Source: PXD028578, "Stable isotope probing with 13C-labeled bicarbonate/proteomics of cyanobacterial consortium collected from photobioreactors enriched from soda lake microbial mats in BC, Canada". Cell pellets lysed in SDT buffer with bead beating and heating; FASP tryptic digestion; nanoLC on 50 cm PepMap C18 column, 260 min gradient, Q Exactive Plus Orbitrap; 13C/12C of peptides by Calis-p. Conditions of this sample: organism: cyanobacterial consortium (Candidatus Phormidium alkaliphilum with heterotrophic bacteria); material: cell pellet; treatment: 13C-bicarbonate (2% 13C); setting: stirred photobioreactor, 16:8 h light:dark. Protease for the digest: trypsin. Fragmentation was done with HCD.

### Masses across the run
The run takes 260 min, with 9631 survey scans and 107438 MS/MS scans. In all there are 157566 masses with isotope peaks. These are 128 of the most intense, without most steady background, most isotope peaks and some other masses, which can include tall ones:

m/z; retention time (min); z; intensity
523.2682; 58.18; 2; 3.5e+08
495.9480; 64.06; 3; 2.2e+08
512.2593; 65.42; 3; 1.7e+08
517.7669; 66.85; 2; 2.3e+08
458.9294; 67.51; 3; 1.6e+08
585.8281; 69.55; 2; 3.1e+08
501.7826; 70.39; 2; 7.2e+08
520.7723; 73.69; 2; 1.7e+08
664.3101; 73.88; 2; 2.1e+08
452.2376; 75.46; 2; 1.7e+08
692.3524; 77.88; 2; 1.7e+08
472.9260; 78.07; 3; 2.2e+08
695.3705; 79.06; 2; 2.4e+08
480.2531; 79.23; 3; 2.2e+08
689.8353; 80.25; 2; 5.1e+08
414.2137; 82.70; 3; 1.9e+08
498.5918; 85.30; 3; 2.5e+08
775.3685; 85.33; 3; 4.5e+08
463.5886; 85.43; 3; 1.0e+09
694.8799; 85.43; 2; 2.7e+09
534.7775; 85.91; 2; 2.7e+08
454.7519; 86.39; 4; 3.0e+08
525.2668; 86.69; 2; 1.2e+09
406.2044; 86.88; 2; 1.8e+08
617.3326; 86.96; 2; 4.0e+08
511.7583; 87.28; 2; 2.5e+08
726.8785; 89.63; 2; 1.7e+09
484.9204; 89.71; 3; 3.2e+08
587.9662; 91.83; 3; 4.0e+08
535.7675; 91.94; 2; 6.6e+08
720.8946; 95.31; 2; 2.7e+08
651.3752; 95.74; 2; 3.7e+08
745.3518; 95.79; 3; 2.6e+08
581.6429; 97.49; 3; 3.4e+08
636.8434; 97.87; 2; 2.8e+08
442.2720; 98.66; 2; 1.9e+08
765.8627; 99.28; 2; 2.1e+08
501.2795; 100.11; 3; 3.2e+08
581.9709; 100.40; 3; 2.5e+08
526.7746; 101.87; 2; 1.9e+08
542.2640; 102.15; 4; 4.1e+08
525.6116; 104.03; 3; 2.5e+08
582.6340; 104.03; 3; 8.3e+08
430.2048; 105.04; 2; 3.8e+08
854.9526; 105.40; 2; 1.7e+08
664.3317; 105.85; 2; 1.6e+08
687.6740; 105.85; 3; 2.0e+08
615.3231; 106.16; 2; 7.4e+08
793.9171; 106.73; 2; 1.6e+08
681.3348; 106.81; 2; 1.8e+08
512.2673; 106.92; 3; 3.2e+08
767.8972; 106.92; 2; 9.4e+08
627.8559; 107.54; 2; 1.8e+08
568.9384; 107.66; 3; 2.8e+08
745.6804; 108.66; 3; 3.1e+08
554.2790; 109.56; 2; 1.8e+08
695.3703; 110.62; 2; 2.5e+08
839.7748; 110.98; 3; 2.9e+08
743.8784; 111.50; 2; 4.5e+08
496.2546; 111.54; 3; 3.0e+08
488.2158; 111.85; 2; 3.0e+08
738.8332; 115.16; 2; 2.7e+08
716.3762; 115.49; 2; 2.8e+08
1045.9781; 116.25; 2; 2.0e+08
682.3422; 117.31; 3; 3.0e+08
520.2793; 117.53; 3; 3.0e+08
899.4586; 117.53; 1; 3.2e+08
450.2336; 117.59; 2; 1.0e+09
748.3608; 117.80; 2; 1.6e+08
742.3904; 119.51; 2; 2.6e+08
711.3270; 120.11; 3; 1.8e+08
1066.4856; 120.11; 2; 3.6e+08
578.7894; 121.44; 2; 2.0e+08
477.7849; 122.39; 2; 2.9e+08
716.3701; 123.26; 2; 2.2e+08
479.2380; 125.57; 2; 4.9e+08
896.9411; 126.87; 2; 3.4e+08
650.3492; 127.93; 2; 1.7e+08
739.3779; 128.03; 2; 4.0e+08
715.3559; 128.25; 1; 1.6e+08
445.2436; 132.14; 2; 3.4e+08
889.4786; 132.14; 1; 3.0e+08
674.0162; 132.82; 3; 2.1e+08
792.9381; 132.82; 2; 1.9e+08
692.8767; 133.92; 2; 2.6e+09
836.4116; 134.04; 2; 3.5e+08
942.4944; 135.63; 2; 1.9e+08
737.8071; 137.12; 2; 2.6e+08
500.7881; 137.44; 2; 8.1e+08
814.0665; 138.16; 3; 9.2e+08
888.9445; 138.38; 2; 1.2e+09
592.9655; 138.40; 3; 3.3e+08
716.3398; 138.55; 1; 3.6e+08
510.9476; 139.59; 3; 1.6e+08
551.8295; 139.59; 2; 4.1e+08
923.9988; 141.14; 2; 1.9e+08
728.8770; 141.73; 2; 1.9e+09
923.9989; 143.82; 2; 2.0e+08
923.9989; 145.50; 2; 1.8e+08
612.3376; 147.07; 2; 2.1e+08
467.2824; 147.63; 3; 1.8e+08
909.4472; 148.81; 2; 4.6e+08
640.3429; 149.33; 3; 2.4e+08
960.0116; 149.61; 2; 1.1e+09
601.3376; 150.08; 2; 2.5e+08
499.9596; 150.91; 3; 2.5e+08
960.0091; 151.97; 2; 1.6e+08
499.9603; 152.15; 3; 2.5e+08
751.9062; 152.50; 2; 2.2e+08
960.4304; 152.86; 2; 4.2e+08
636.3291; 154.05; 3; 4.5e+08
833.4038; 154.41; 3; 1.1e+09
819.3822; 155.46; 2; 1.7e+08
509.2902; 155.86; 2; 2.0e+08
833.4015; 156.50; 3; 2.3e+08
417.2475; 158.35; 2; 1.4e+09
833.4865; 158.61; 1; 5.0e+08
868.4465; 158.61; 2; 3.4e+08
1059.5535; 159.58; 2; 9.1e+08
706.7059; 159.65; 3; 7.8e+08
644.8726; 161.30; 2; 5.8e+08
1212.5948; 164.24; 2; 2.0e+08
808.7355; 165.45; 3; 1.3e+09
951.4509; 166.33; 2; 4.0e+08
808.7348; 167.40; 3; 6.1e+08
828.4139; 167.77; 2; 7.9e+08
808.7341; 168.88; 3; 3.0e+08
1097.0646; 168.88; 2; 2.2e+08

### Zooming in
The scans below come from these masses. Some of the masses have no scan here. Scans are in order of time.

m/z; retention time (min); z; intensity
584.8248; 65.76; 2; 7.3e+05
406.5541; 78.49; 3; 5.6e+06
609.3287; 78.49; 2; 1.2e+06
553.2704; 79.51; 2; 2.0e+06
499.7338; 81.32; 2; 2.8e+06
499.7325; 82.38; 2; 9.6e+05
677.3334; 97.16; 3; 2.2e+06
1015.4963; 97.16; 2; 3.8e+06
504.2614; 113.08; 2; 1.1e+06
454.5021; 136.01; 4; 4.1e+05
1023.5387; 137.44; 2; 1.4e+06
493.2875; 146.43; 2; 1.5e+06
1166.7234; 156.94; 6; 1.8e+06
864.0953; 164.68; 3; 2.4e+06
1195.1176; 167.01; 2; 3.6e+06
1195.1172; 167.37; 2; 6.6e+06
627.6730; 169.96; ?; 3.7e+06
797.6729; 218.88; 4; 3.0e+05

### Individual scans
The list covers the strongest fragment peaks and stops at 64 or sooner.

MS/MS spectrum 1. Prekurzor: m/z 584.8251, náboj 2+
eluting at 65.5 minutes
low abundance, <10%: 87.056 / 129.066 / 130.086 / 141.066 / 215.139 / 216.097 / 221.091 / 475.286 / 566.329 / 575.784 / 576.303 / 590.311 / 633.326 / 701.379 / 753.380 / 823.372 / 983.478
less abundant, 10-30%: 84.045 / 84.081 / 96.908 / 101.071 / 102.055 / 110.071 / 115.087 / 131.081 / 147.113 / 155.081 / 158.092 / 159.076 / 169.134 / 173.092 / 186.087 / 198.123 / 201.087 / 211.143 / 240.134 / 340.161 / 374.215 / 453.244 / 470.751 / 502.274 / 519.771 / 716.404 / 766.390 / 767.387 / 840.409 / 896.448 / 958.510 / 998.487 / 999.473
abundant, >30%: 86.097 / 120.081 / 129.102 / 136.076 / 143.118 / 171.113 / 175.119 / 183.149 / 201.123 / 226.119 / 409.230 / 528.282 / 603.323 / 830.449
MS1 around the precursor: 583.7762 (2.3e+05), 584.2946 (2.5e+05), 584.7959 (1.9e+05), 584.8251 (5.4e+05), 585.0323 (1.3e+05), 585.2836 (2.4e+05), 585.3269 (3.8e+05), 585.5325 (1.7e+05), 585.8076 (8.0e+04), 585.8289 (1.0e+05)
Peptide: LPQNLTQAQR, probability 99%
Fragment assignments: 84.045 (Q-NH3 immonium), 86.097 (L/I immonium), 87.056 (N immonium), 101.071 (Q immonium), 158.092 (y1-NH3), 175.119 (y1), 183.149 (a2), 211.143 (b2), 340.161 (int. PQN), 374.215 (y3), 453.244 (b4), 470.751 (y8-H2O 2+), 502.274 (y4), 519.771 (y9-NH3 2+), 528.282 (y9 2+), 566.329 (b5), 603.323 (y5), 716.404 (y6), 830.449 (y7), 958.510 (y8)

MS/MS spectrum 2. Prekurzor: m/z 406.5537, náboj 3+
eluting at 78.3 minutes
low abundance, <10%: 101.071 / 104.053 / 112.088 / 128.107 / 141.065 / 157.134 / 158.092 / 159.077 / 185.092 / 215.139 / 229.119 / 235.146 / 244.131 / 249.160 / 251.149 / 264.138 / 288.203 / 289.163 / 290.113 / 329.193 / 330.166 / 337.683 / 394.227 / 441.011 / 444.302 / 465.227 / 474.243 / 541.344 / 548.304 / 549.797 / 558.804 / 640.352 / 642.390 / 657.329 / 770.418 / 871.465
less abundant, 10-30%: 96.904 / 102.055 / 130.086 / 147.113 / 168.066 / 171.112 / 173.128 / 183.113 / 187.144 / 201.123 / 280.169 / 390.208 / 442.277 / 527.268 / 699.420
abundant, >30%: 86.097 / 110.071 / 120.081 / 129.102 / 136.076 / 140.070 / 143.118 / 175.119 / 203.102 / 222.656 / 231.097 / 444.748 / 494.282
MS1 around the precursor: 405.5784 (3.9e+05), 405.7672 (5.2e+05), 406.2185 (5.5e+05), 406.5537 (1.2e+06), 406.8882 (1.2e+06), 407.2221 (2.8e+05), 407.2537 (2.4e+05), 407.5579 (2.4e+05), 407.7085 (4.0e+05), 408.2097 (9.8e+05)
Peptide: TEVTLDDIRR, probability 99%
Fragment assignments: 86.097 (L/I immonium), 102.055 (E immonium), 112.088 (R-NH3 immonium), 158.092 (y1-NH3), 173.128 (int. VT-CO), 175.119 (y1), 183.113 (int. VT-H2O), 187.144 (int. TL-CO), 201.123 (int. VT), 203.102 (a2), 215.139 (int. TL), 222.656 (y3 2+), 229.119 (int. EV), 231.097 (b2), 280.169 (y4 2+), 330.166 (b3), 337.683 (y5 2+), 394.227 (y6 2+), 444.302 (y3), 444.748 (y7 2+), 494.282 (y8 2+), 549.797 (y9-H2O 2+), 558.804 (y9 2+), 657.329 (y5-NH3), 770.418 (y6-NH3), 871.465 (y7-NH3)

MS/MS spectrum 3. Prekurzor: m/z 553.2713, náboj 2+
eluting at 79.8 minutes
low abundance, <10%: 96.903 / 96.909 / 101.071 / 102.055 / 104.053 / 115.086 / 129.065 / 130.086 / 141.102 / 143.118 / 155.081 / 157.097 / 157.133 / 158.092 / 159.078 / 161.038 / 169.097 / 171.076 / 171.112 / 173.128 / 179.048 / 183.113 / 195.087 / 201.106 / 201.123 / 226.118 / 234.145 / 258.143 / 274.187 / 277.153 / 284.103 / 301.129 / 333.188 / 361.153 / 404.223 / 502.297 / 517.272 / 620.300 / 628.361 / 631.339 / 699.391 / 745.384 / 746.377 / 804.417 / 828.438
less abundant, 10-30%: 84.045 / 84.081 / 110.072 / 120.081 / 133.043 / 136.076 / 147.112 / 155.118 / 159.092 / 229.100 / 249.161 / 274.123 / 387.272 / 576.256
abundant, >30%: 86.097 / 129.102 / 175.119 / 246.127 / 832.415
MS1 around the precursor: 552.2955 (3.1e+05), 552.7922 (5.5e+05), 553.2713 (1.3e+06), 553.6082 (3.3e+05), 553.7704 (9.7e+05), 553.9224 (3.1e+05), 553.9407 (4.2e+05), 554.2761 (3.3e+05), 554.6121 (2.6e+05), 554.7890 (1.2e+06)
Peptide: MPM(+15.99)VEDLVR, probability 80%
Fragment assignments: 84.045 (E-H2O immonium), 86.097 (L/I immonium), 102.055 (E immonium), 104.053 (M immonium), 158.092 (y1-NH3), 175.119 (y1), 201.106 (a2), 229.100 (b2), 274.187 (y2), 387.272 (y3), 502.297 (y4), 631.339 (y5)

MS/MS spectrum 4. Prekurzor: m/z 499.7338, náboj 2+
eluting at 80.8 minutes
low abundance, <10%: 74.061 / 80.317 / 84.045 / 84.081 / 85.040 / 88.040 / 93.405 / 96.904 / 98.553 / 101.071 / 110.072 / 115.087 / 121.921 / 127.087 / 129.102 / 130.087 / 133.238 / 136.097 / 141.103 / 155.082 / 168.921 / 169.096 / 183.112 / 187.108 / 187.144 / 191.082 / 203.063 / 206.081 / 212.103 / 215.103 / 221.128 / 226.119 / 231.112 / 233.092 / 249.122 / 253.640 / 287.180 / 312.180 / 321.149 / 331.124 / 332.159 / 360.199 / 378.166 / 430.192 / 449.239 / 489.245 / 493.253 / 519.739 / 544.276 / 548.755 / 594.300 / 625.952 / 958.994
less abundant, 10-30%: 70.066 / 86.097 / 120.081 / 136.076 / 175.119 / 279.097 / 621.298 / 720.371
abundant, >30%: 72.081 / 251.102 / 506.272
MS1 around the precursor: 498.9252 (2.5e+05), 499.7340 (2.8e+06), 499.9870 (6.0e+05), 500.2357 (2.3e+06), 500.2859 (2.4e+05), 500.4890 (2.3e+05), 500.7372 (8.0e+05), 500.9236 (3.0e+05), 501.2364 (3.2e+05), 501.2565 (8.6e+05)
Peptide: DYVDPAYR, probability 90%
Fragment assignments: 70.066 (P immonium), 72.081 (V immonium), 88.040 (a1), 136.076 (Y immonium), 141.103 (int. PA-CO), 169.096 (int. PA), 175.119 (y1), 187.108 (int. VD-CO), 215.103 (int. VD), 251.102 (a2), 253.640 (y4 2+), 279.097 (b2), 332.159 (int. PAY), 378.166 (b3), 489.245 (y4-NH3), 506.272 (y4), 621.298 (y5), 720.371 (y6)

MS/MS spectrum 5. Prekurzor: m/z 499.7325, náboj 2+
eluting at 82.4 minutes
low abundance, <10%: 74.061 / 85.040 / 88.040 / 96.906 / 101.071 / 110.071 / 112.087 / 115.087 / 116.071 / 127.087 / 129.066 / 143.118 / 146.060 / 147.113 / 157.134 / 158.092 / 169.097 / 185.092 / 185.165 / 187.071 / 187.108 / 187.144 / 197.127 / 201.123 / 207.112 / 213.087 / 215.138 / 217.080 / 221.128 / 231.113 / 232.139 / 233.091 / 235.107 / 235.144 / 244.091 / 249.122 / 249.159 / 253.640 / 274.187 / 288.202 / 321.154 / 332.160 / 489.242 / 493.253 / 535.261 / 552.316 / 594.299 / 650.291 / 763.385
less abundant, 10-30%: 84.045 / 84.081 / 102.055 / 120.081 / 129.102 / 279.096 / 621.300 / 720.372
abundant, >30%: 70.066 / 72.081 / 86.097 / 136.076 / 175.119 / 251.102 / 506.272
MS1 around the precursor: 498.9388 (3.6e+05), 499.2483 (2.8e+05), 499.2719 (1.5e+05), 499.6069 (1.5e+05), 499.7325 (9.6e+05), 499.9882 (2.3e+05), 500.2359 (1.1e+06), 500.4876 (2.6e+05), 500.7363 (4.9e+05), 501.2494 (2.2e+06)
Same precursor as scan 4, but 2 min later. Shared peaks include scan 4's b2, y1, y4, y4 2+, y5 and y6.
Peptide: DYVDPAYR, probability 99%
Fragment assignments: 70.066 (P immonium), 72.081 (V immonium), 88.040 (a1), 112.087 (R-NH3 immonium), 136.076 (Y immonium), 158.092 (y1-NH3), 169.097 (int. PA), 175.119 (y1), 185.092 (int. DP-CO), 207.112 (int. AY-CO), 213.087 (int. DP), 235.107 (int. AY), 251.102 (a2), 253.640 (y4 2+), 279.096 (b2), 321.154 (y2-NH3), 332.160 (int. PAY), 489.242 (y4-NH3), 506.272 (y4), 621.300 (y5), 720.372 (y6)

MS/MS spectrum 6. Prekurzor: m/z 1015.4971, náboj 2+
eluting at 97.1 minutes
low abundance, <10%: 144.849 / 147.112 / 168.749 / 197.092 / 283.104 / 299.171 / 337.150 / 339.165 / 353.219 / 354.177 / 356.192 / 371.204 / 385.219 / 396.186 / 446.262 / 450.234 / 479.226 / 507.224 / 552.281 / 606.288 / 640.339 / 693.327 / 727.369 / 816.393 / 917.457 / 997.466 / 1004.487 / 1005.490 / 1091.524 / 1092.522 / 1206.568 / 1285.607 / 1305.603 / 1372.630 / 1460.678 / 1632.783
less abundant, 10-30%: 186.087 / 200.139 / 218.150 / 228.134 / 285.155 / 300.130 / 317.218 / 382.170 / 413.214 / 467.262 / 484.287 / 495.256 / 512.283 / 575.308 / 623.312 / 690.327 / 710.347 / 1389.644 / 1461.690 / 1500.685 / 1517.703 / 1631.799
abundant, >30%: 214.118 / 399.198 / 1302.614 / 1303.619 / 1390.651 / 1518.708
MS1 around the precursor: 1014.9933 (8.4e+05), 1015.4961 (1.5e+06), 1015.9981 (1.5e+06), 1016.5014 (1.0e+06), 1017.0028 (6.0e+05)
Peptide: VNANIGASPNSSNIDEEVAK at M+1, probability 99%
Fragment assignments: 147.112 (y1), 186.087 (int. NA), 197.092 (b2-NH3), 200.139 (y2-H2O), 214.118 (b2), 218.150 (y2), 228.134 (int. NI), 285.155 (b3), 299.171 (int. ANI), 300.130 (int. NAN), 317.218 (y3), 356.192 (int. ANIG), 371.204 (a4), 382.170 (b4-NH3), 399.198 (b4), 413.214 (int. NANI), 446.262 (y4), 484.287 (a5), 495.256 (b5-NH3), 512.283 (b5), 552.281 (b6-NH3), 575.308 (y5), 623.312 (b7-NH3), 640.339 (b7), 690.327 (y6), 710.347 (b8-NH3), 727.369 (b8), 917.457 (y8), 1004.487 (y9), 1005.490 (y9 iso1), 1091.524 (y10), 1092.522 (y10 iso1), 1302.614 (y12), 1303.619 (y12 iso1), 1372.630 (y13-NH3), 1389.644 (y13), 1390.651 (y13 iso1), 1460.678 (y14), 1461.690 (y14 iso1), 1500.685 (y15-NH3), 1517.703 (y15), 1518.708 (y15 iso1)

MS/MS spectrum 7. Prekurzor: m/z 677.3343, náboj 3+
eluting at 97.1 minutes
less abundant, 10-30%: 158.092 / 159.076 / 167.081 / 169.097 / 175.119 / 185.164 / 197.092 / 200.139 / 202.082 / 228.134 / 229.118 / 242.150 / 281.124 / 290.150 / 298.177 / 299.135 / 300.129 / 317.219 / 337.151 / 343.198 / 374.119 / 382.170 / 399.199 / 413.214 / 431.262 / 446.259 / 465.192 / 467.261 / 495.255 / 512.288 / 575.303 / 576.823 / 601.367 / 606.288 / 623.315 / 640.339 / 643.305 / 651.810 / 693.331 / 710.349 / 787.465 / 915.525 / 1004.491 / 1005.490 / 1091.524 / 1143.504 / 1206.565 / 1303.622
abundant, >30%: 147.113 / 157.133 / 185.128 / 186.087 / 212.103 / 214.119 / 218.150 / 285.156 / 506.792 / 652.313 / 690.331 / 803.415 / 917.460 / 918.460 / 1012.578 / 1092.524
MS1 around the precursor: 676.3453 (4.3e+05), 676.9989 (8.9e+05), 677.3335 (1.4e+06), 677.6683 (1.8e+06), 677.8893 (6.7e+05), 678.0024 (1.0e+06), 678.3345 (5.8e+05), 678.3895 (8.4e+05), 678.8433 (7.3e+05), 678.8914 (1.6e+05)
Peptide: VNANIGASPNSSNIDEEVAK at M+1, probability 95%
Fragment assignments: 147.113 (y1), 158.092 (int. NA-CO), 159.076 (int. AS), 186.087 (int. NA), 197.092 (b2-NH3), 200.139 (y2-H2O), 202.082 (int. NS), 212.103 (int. PN), 214.119 (b2), 218.150 (y2), 228.134 (int. NI), 229.118 (int. ID), 242.150 (int. IGA), 281.124 (int. SPN-H2O), 285.156 (b3), 299.135 (int. SPN), 300.129 (int. NAN), 317.219 (y3), 374.119 (int. DEE), 382.170 (b4-NH3), 399.199 (b4), 413.214 (int. NANI), 446.259 (y4), 495.255 (b5-NH3), 512.288 (b5), 575.303 (y5), 623.315 (b7-NH3), 640.339 (b7), 643.305 (y12-NH3 2+), 651.810 (y12 2+), 652.313 (y12 2+ iso1), 690.331 (y6), 710.349 (b8-NH3), 803.415 (y7), 917.460 (y8), 918.460 (y8 iso1), 1004.491 (y9), 1005.490 (y9 iso1), 1091.524 (y10), 1092.524 (y10 iso1)

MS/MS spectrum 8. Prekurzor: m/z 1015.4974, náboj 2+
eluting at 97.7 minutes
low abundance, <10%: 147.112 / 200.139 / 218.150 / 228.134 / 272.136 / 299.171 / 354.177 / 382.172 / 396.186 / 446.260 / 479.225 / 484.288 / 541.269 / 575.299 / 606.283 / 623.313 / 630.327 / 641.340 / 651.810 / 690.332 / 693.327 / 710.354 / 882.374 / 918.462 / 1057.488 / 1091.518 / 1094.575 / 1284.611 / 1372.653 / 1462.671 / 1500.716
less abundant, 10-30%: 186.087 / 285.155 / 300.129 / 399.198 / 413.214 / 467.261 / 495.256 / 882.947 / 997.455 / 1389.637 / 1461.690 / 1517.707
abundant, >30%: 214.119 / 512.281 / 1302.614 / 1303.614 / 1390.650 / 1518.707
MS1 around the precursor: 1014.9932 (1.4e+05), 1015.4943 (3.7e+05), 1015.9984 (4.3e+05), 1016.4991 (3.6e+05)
Peptide: VNANIGASPNSSNIDEEVAK at M+1, probability 99%
Fragment assignments: 147.112 (y1), 200.139 (y2-H2O), 214.119 (b2), 218.150 (y2), 285.155 (b3), 299.171 (int. ANI), 300.129 (int. NAN), 382.172 (b4-NH3), 399.198 (b4), 413.214 (int. NANI), 446.260 (y4), 484.288 (a5), 495.256 (b5-NH3), 512.281 (b5), 575.299 (y5), 623.313 (b7-NH3), 651.810 (y12 2+), 690.332 (y6), 1091.518 (y10), 1284.611 (y12-H2O), 1302.614 (y12), 1303.614 (y12 iso1), 1389.637 (y13), 1390.650 (y13 iso1), 1517.707 (y15), 1518.707 (y15 iso1)

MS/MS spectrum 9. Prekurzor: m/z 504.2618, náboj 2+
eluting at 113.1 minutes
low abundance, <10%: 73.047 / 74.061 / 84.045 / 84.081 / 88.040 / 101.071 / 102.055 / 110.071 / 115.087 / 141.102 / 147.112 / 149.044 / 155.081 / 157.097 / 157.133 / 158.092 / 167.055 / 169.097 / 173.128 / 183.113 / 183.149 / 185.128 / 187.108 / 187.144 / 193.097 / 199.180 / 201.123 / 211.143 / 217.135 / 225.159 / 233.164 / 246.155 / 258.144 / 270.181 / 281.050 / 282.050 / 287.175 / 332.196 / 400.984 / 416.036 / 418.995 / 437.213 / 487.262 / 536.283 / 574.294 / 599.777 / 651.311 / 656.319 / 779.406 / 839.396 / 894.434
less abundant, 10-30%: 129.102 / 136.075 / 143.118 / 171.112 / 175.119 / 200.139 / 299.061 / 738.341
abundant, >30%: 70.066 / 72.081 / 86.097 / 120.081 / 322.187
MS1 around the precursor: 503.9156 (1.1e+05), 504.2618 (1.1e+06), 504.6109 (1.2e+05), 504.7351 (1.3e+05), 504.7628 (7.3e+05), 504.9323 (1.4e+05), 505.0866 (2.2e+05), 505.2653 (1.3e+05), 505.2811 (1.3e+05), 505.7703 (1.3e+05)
Peptide: LGVSDVDFR, probability 99%
Fragment assignments: 72.081 (V immonium), 86.097 (L/I immonium), 88.040 (D immonium), 120.081 (F immonium), 129.102 (int. GV-CO), 143.118 (a2), 157.097 (int. GV), 158.092 (y1-NH3), 169.097 (int. VS-H2O), 171.112 (b2), 175.119 (y1), 187.108 (int. VS), 270.181 (b3), 322.187 (y2), 437.213 (y3), 536.283 (y4), 651.311 (y5), 738.341 (y6), 894.434 (y8)

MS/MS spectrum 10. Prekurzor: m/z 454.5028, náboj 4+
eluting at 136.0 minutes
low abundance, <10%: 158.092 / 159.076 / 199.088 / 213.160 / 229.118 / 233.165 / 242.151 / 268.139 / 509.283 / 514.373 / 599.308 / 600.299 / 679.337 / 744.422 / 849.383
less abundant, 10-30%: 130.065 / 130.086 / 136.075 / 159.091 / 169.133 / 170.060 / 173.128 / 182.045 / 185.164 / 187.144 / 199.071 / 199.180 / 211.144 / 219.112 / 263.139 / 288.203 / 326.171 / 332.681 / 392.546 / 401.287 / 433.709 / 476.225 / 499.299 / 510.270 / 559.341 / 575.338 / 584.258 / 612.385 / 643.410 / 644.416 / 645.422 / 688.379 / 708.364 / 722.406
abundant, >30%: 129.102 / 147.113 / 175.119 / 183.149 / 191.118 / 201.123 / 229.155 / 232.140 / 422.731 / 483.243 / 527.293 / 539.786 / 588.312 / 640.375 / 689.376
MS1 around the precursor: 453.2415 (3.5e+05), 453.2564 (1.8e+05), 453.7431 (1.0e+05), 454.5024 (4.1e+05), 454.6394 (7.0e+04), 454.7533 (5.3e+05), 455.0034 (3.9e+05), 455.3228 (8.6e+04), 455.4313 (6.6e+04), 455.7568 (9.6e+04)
Peptide: QRLELPIVSDRFEGR, probability 99%
Fragment assignments: 158.092 (y1-NH3), 175.119 (y1), 191.118 (b3-NH3 2+), 232.140 (y2), 268.139 (b2-NH3), 332.681 (y5 2+), 392.546 (y10 3+), 433.709 (y7 2+), 483.243 (y8 2+), 499.299 (a4), 509.283 (b4-H2O), 510.270 (b4-NH3), 527.293 (b4), 539.786 (y9 2+), 588.312 (y10 2+), 612.385 (a5), 640.375 (b5), 849.383 (y7-NH3)

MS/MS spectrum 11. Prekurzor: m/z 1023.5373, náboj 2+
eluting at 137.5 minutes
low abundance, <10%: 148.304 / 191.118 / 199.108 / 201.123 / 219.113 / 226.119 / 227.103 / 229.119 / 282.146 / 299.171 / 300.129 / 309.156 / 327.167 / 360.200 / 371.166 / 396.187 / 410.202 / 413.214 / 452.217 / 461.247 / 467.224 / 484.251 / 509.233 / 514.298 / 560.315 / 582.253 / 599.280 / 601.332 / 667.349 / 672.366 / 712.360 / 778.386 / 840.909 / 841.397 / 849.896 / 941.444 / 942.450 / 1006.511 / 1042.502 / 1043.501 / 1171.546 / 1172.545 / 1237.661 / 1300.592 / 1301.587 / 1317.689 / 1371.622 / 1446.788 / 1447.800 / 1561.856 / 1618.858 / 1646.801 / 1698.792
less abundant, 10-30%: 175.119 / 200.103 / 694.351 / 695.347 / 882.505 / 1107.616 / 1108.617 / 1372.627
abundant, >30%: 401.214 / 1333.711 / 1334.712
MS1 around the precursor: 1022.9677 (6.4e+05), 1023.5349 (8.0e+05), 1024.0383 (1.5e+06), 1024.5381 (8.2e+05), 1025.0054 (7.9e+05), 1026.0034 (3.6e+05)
Peptide: EVAQGNLPEPQPIASIPER at M+1, probability 99%
Fragment assignments: 175.119 (y1), 201.123 (a2), 229.119 (b2), 282.146 (b3-H2O), 299.171 (int. VAQ), 300.129 (int. QGN), 371.166 (int. AQGN), 401.214 (y3), 410.202 (b4-H2O), 413.214 (int. QGNL), 452.217 (int. PEPQ), 467.224 (b5-H2O), 514.298 (y4), 582.253 (b6-NH3), 599.280 (b6), 601.332 (y5), 667.349 (y12 2+), 672.366 (y6), 694.351 (b7-H2O), 712.360 (b7), 882.505 (y8), 1107.616 (y10), 1108.617 (y10 iso1), 1333.711 (y12), 1334.712 (y12 iso1), 1446.788 (y13), 1447.800 (y13 iso1)

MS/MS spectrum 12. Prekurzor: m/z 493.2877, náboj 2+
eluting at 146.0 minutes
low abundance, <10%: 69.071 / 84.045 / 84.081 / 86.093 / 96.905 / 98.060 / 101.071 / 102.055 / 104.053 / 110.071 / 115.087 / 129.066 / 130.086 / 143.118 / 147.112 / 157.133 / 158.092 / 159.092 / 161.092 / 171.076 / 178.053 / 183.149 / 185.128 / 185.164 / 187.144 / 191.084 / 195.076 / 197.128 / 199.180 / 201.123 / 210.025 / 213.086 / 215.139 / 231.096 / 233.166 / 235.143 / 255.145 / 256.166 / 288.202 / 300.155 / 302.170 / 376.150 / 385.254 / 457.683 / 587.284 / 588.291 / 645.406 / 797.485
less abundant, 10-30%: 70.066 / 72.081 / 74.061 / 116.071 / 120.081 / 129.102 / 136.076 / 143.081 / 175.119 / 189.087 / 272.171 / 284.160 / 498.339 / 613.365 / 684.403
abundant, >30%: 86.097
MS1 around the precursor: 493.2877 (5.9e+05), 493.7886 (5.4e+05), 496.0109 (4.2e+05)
Peptide: STLADLIPR, probability 99%
Fragment assignments: 70.066 (P immonium), 74.061 (T immonium), 86.097 (L/I immonium), 157.133 (int. LA-CO), 158.092 (y1-NH3), 161.092 (a2), 171.076 (b2-H2O), 175.119 (y1), 185.128 (int. LA), 187.144 (int. TL-CO), 189.087 (b2), 197.128 (int. TL-H2O), 215.139 (int. TL), 255.145 (y2-NH3), 272.171 (y2), 284.160 (b3-H2O), 300.155 (int. LAD), 302.170 (b3), 385.254 (y3), 498.339 (y4), 613.365 (y5), 684.403 (y6), 797.485 (y7)

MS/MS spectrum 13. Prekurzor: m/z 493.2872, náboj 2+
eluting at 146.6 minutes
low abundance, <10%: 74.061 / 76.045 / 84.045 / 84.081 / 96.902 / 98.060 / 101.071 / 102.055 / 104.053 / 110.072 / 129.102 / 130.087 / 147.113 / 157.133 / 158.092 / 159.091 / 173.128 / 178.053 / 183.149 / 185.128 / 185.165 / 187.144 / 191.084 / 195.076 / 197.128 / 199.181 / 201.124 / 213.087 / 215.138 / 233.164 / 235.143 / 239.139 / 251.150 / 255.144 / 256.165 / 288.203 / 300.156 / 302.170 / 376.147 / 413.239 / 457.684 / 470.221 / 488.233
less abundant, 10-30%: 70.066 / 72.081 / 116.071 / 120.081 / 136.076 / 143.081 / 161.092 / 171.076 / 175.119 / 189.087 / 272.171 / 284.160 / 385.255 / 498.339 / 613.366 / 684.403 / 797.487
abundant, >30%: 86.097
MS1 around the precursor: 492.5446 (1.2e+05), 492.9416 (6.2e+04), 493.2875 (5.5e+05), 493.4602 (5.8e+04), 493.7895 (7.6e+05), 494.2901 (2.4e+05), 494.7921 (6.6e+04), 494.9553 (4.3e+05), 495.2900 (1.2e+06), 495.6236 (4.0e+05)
Same precursor as scan 12. Shared peaks include that scan's b3, y1, y2, y3, y4, y5, y6 and y7.
Peptide: STLADLIPR, probability 99%
Fragment assignments: 70.066 (P immonium), 74.061 (T immonium), 86.097 (L/I immonium), 157.133 (int. LA-CO), 158.092 (y1-NH3), 161.092 (a2), 171.076 (b2-H2O), 175.119 (y1), 185.128 (int. LA), 187.144 (int. TL-CO), 189.087 (b2), 197.128 (int. TL-H2O), 215.138 (int. TL), 255.144 (y2-NH3), 272.171 (y2), 284.160 (b3-H2O), 300.156 (int. LAD), 302.170 (b3), 385.255 (y3), 413.239 (int. LADL), 470.221 (b5-H2O), 488.233 (b5), 498.339 (y4), 613.366 (y5), 684.403 (y6), 797.487 (y7)

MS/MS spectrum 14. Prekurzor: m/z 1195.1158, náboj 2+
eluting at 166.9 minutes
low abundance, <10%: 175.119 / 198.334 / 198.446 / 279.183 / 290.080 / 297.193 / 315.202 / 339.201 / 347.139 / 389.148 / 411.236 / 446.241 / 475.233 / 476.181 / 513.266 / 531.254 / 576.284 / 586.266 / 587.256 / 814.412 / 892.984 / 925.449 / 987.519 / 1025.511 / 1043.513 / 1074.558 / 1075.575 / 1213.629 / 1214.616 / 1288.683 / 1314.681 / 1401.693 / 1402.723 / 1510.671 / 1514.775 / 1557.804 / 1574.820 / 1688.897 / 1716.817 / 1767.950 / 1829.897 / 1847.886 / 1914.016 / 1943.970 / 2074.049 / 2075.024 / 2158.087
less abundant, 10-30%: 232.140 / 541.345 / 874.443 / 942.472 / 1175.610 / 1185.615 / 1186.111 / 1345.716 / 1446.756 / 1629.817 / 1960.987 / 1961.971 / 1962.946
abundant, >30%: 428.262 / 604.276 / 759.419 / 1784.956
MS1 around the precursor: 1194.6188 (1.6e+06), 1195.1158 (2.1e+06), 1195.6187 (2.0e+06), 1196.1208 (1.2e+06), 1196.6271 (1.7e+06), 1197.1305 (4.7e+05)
Peptide: KSVC(+57.02)EPMQTGITAIDAMIPIGR at M+1, probability 50%
Fragment assignments: 175.119 (y1), 232.140 (y2), 297.193 (b3-H2O), 315.202 (b3), 347.139 (int. SVC(+57.02)), 389.148 (int. VC(+57.02)E), 475.233 (b4), 476.181 (int. SVC(+57.02)E), 576.284 (a5), 586.266 (b5-H2O), 604.276 (b5)

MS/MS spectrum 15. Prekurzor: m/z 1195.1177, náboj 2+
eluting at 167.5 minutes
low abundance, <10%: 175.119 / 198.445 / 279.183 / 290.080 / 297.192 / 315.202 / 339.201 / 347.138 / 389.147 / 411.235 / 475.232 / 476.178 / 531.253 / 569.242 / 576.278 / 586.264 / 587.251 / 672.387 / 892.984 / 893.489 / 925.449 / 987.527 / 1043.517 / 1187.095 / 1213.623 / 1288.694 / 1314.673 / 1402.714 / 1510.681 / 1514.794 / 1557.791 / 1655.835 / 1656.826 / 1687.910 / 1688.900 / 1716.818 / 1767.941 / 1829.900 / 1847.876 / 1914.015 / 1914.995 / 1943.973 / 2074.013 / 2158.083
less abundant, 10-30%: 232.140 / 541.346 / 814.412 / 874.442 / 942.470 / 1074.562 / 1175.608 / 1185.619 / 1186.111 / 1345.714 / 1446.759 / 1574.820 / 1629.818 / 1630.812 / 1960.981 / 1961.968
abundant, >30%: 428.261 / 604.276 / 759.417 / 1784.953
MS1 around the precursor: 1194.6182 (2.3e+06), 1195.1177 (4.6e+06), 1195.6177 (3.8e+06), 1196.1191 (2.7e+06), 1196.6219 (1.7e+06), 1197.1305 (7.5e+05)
Peptide: KSVC(+57.02)EPMQTGITAIDAMIPIGR at M+1, probability 45%
Fragment assignments: 175.119 (y1), 232.140 (y2), 297.192 (b3-H2O), 315.202 (b3), 347.138 (int. SVC(+57.02)), 389.147 (int. VC(+57.02)E), 475.232 (b4), 476.178 (int. SVC(+57.02)E), 576.278 (a5), 586.264 (b5-H2O), 587.251 (b5-NH3), 604.276 (b5), 892.984 (y17 2+), 893.489 (y17 2+ iso1), 1185.619 (precursor-H2O 2+), 1186.111 (precursor-NH3 2+), 1687.910 (y16), 1688.900 (y16 iso1), 1767.941 (y17-NH3), 1784.953 (y17), 2074.013 (y19)

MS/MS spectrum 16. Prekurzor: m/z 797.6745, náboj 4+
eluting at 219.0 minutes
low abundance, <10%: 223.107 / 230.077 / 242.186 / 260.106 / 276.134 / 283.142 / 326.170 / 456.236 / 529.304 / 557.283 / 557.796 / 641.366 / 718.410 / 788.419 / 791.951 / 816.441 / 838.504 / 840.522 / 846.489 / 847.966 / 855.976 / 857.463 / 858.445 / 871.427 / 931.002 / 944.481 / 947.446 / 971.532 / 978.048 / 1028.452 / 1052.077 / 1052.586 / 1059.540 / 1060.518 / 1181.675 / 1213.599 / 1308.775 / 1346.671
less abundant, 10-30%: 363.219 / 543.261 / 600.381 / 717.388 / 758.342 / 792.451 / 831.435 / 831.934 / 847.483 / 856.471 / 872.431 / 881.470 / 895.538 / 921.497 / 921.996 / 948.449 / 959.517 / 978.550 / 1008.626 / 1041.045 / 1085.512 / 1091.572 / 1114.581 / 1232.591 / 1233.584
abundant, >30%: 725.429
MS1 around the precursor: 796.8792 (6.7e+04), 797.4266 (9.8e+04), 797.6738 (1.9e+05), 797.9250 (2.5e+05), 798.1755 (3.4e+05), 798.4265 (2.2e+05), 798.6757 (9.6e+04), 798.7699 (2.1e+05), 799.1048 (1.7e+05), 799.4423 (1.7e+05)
Peptide: LKVDGGASQNDFLMQFQADLLGIPVERPK at M+1, probability 90%
Fragment assignments: 230.077 (int. DGG), 242.186 (b2), 326.170 (int. PVE), 363.219 (y6 2+), 529.304 (y4), 543.261 (b11 2+), 641.366 (b7), 718.410 (y13 2+), 725.429 (y6), 791.951 (y14 2+), 792.451 (y14 2+ iso1), 838.504 (y7), 847.483 (y15-NH3 2+), 855.976 (y15 2+), 856.471 (y15 2+ iso1), 895.538 (y8), 921.497 (y16 2+), 921.996 (y16 2+ iso1), 978.048 (y17 2+), 978.550 (y17 2+ iso1), 1008.626 (y9), 1085.512 (b11), 1232.591 (b12), 1233.584 (b12 iso1)

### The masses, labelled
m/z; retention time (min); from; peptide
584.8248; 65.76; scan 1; LPQNLTQAQR
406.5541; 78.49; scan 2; TEVTLDDIRR
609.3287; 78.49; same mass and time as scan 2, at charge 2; TEVTLDDIRR
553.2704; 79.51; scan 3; MPM(+15.99)VEDLVR (uncertain)
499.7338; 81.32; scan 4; DYVDPAYR
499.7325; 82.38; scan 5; DYVDPAYR
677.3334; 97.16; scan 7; VNANIGASPNSSNIDEEVAK at M+1
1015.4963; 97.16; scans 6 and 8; VNANIGASPNSSNIDEEVAK at M+1
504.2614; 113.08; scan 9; LGVSDVDFR
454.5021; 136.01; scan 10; QRLELPIVSDRFEGR
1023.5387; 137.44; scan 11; EVAQGNLPEPQPIASIPER at M+1
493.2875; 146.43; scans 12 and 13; STLADLIPR
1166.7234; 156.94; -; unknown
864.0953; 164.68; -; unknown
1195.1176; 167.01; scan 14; KSVC(+57.02)EPMQTGITAIDAMIPIGR at M+1 (uncertain)
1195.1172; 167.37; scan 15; KSVC(+57.02)EPMQTGITAIDAMIPIGR at M+1 (only a guess)
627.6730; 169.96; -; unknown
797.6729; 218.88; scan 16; LKVDGGASQNDFLMQFQADLLGIPVERPK at M+1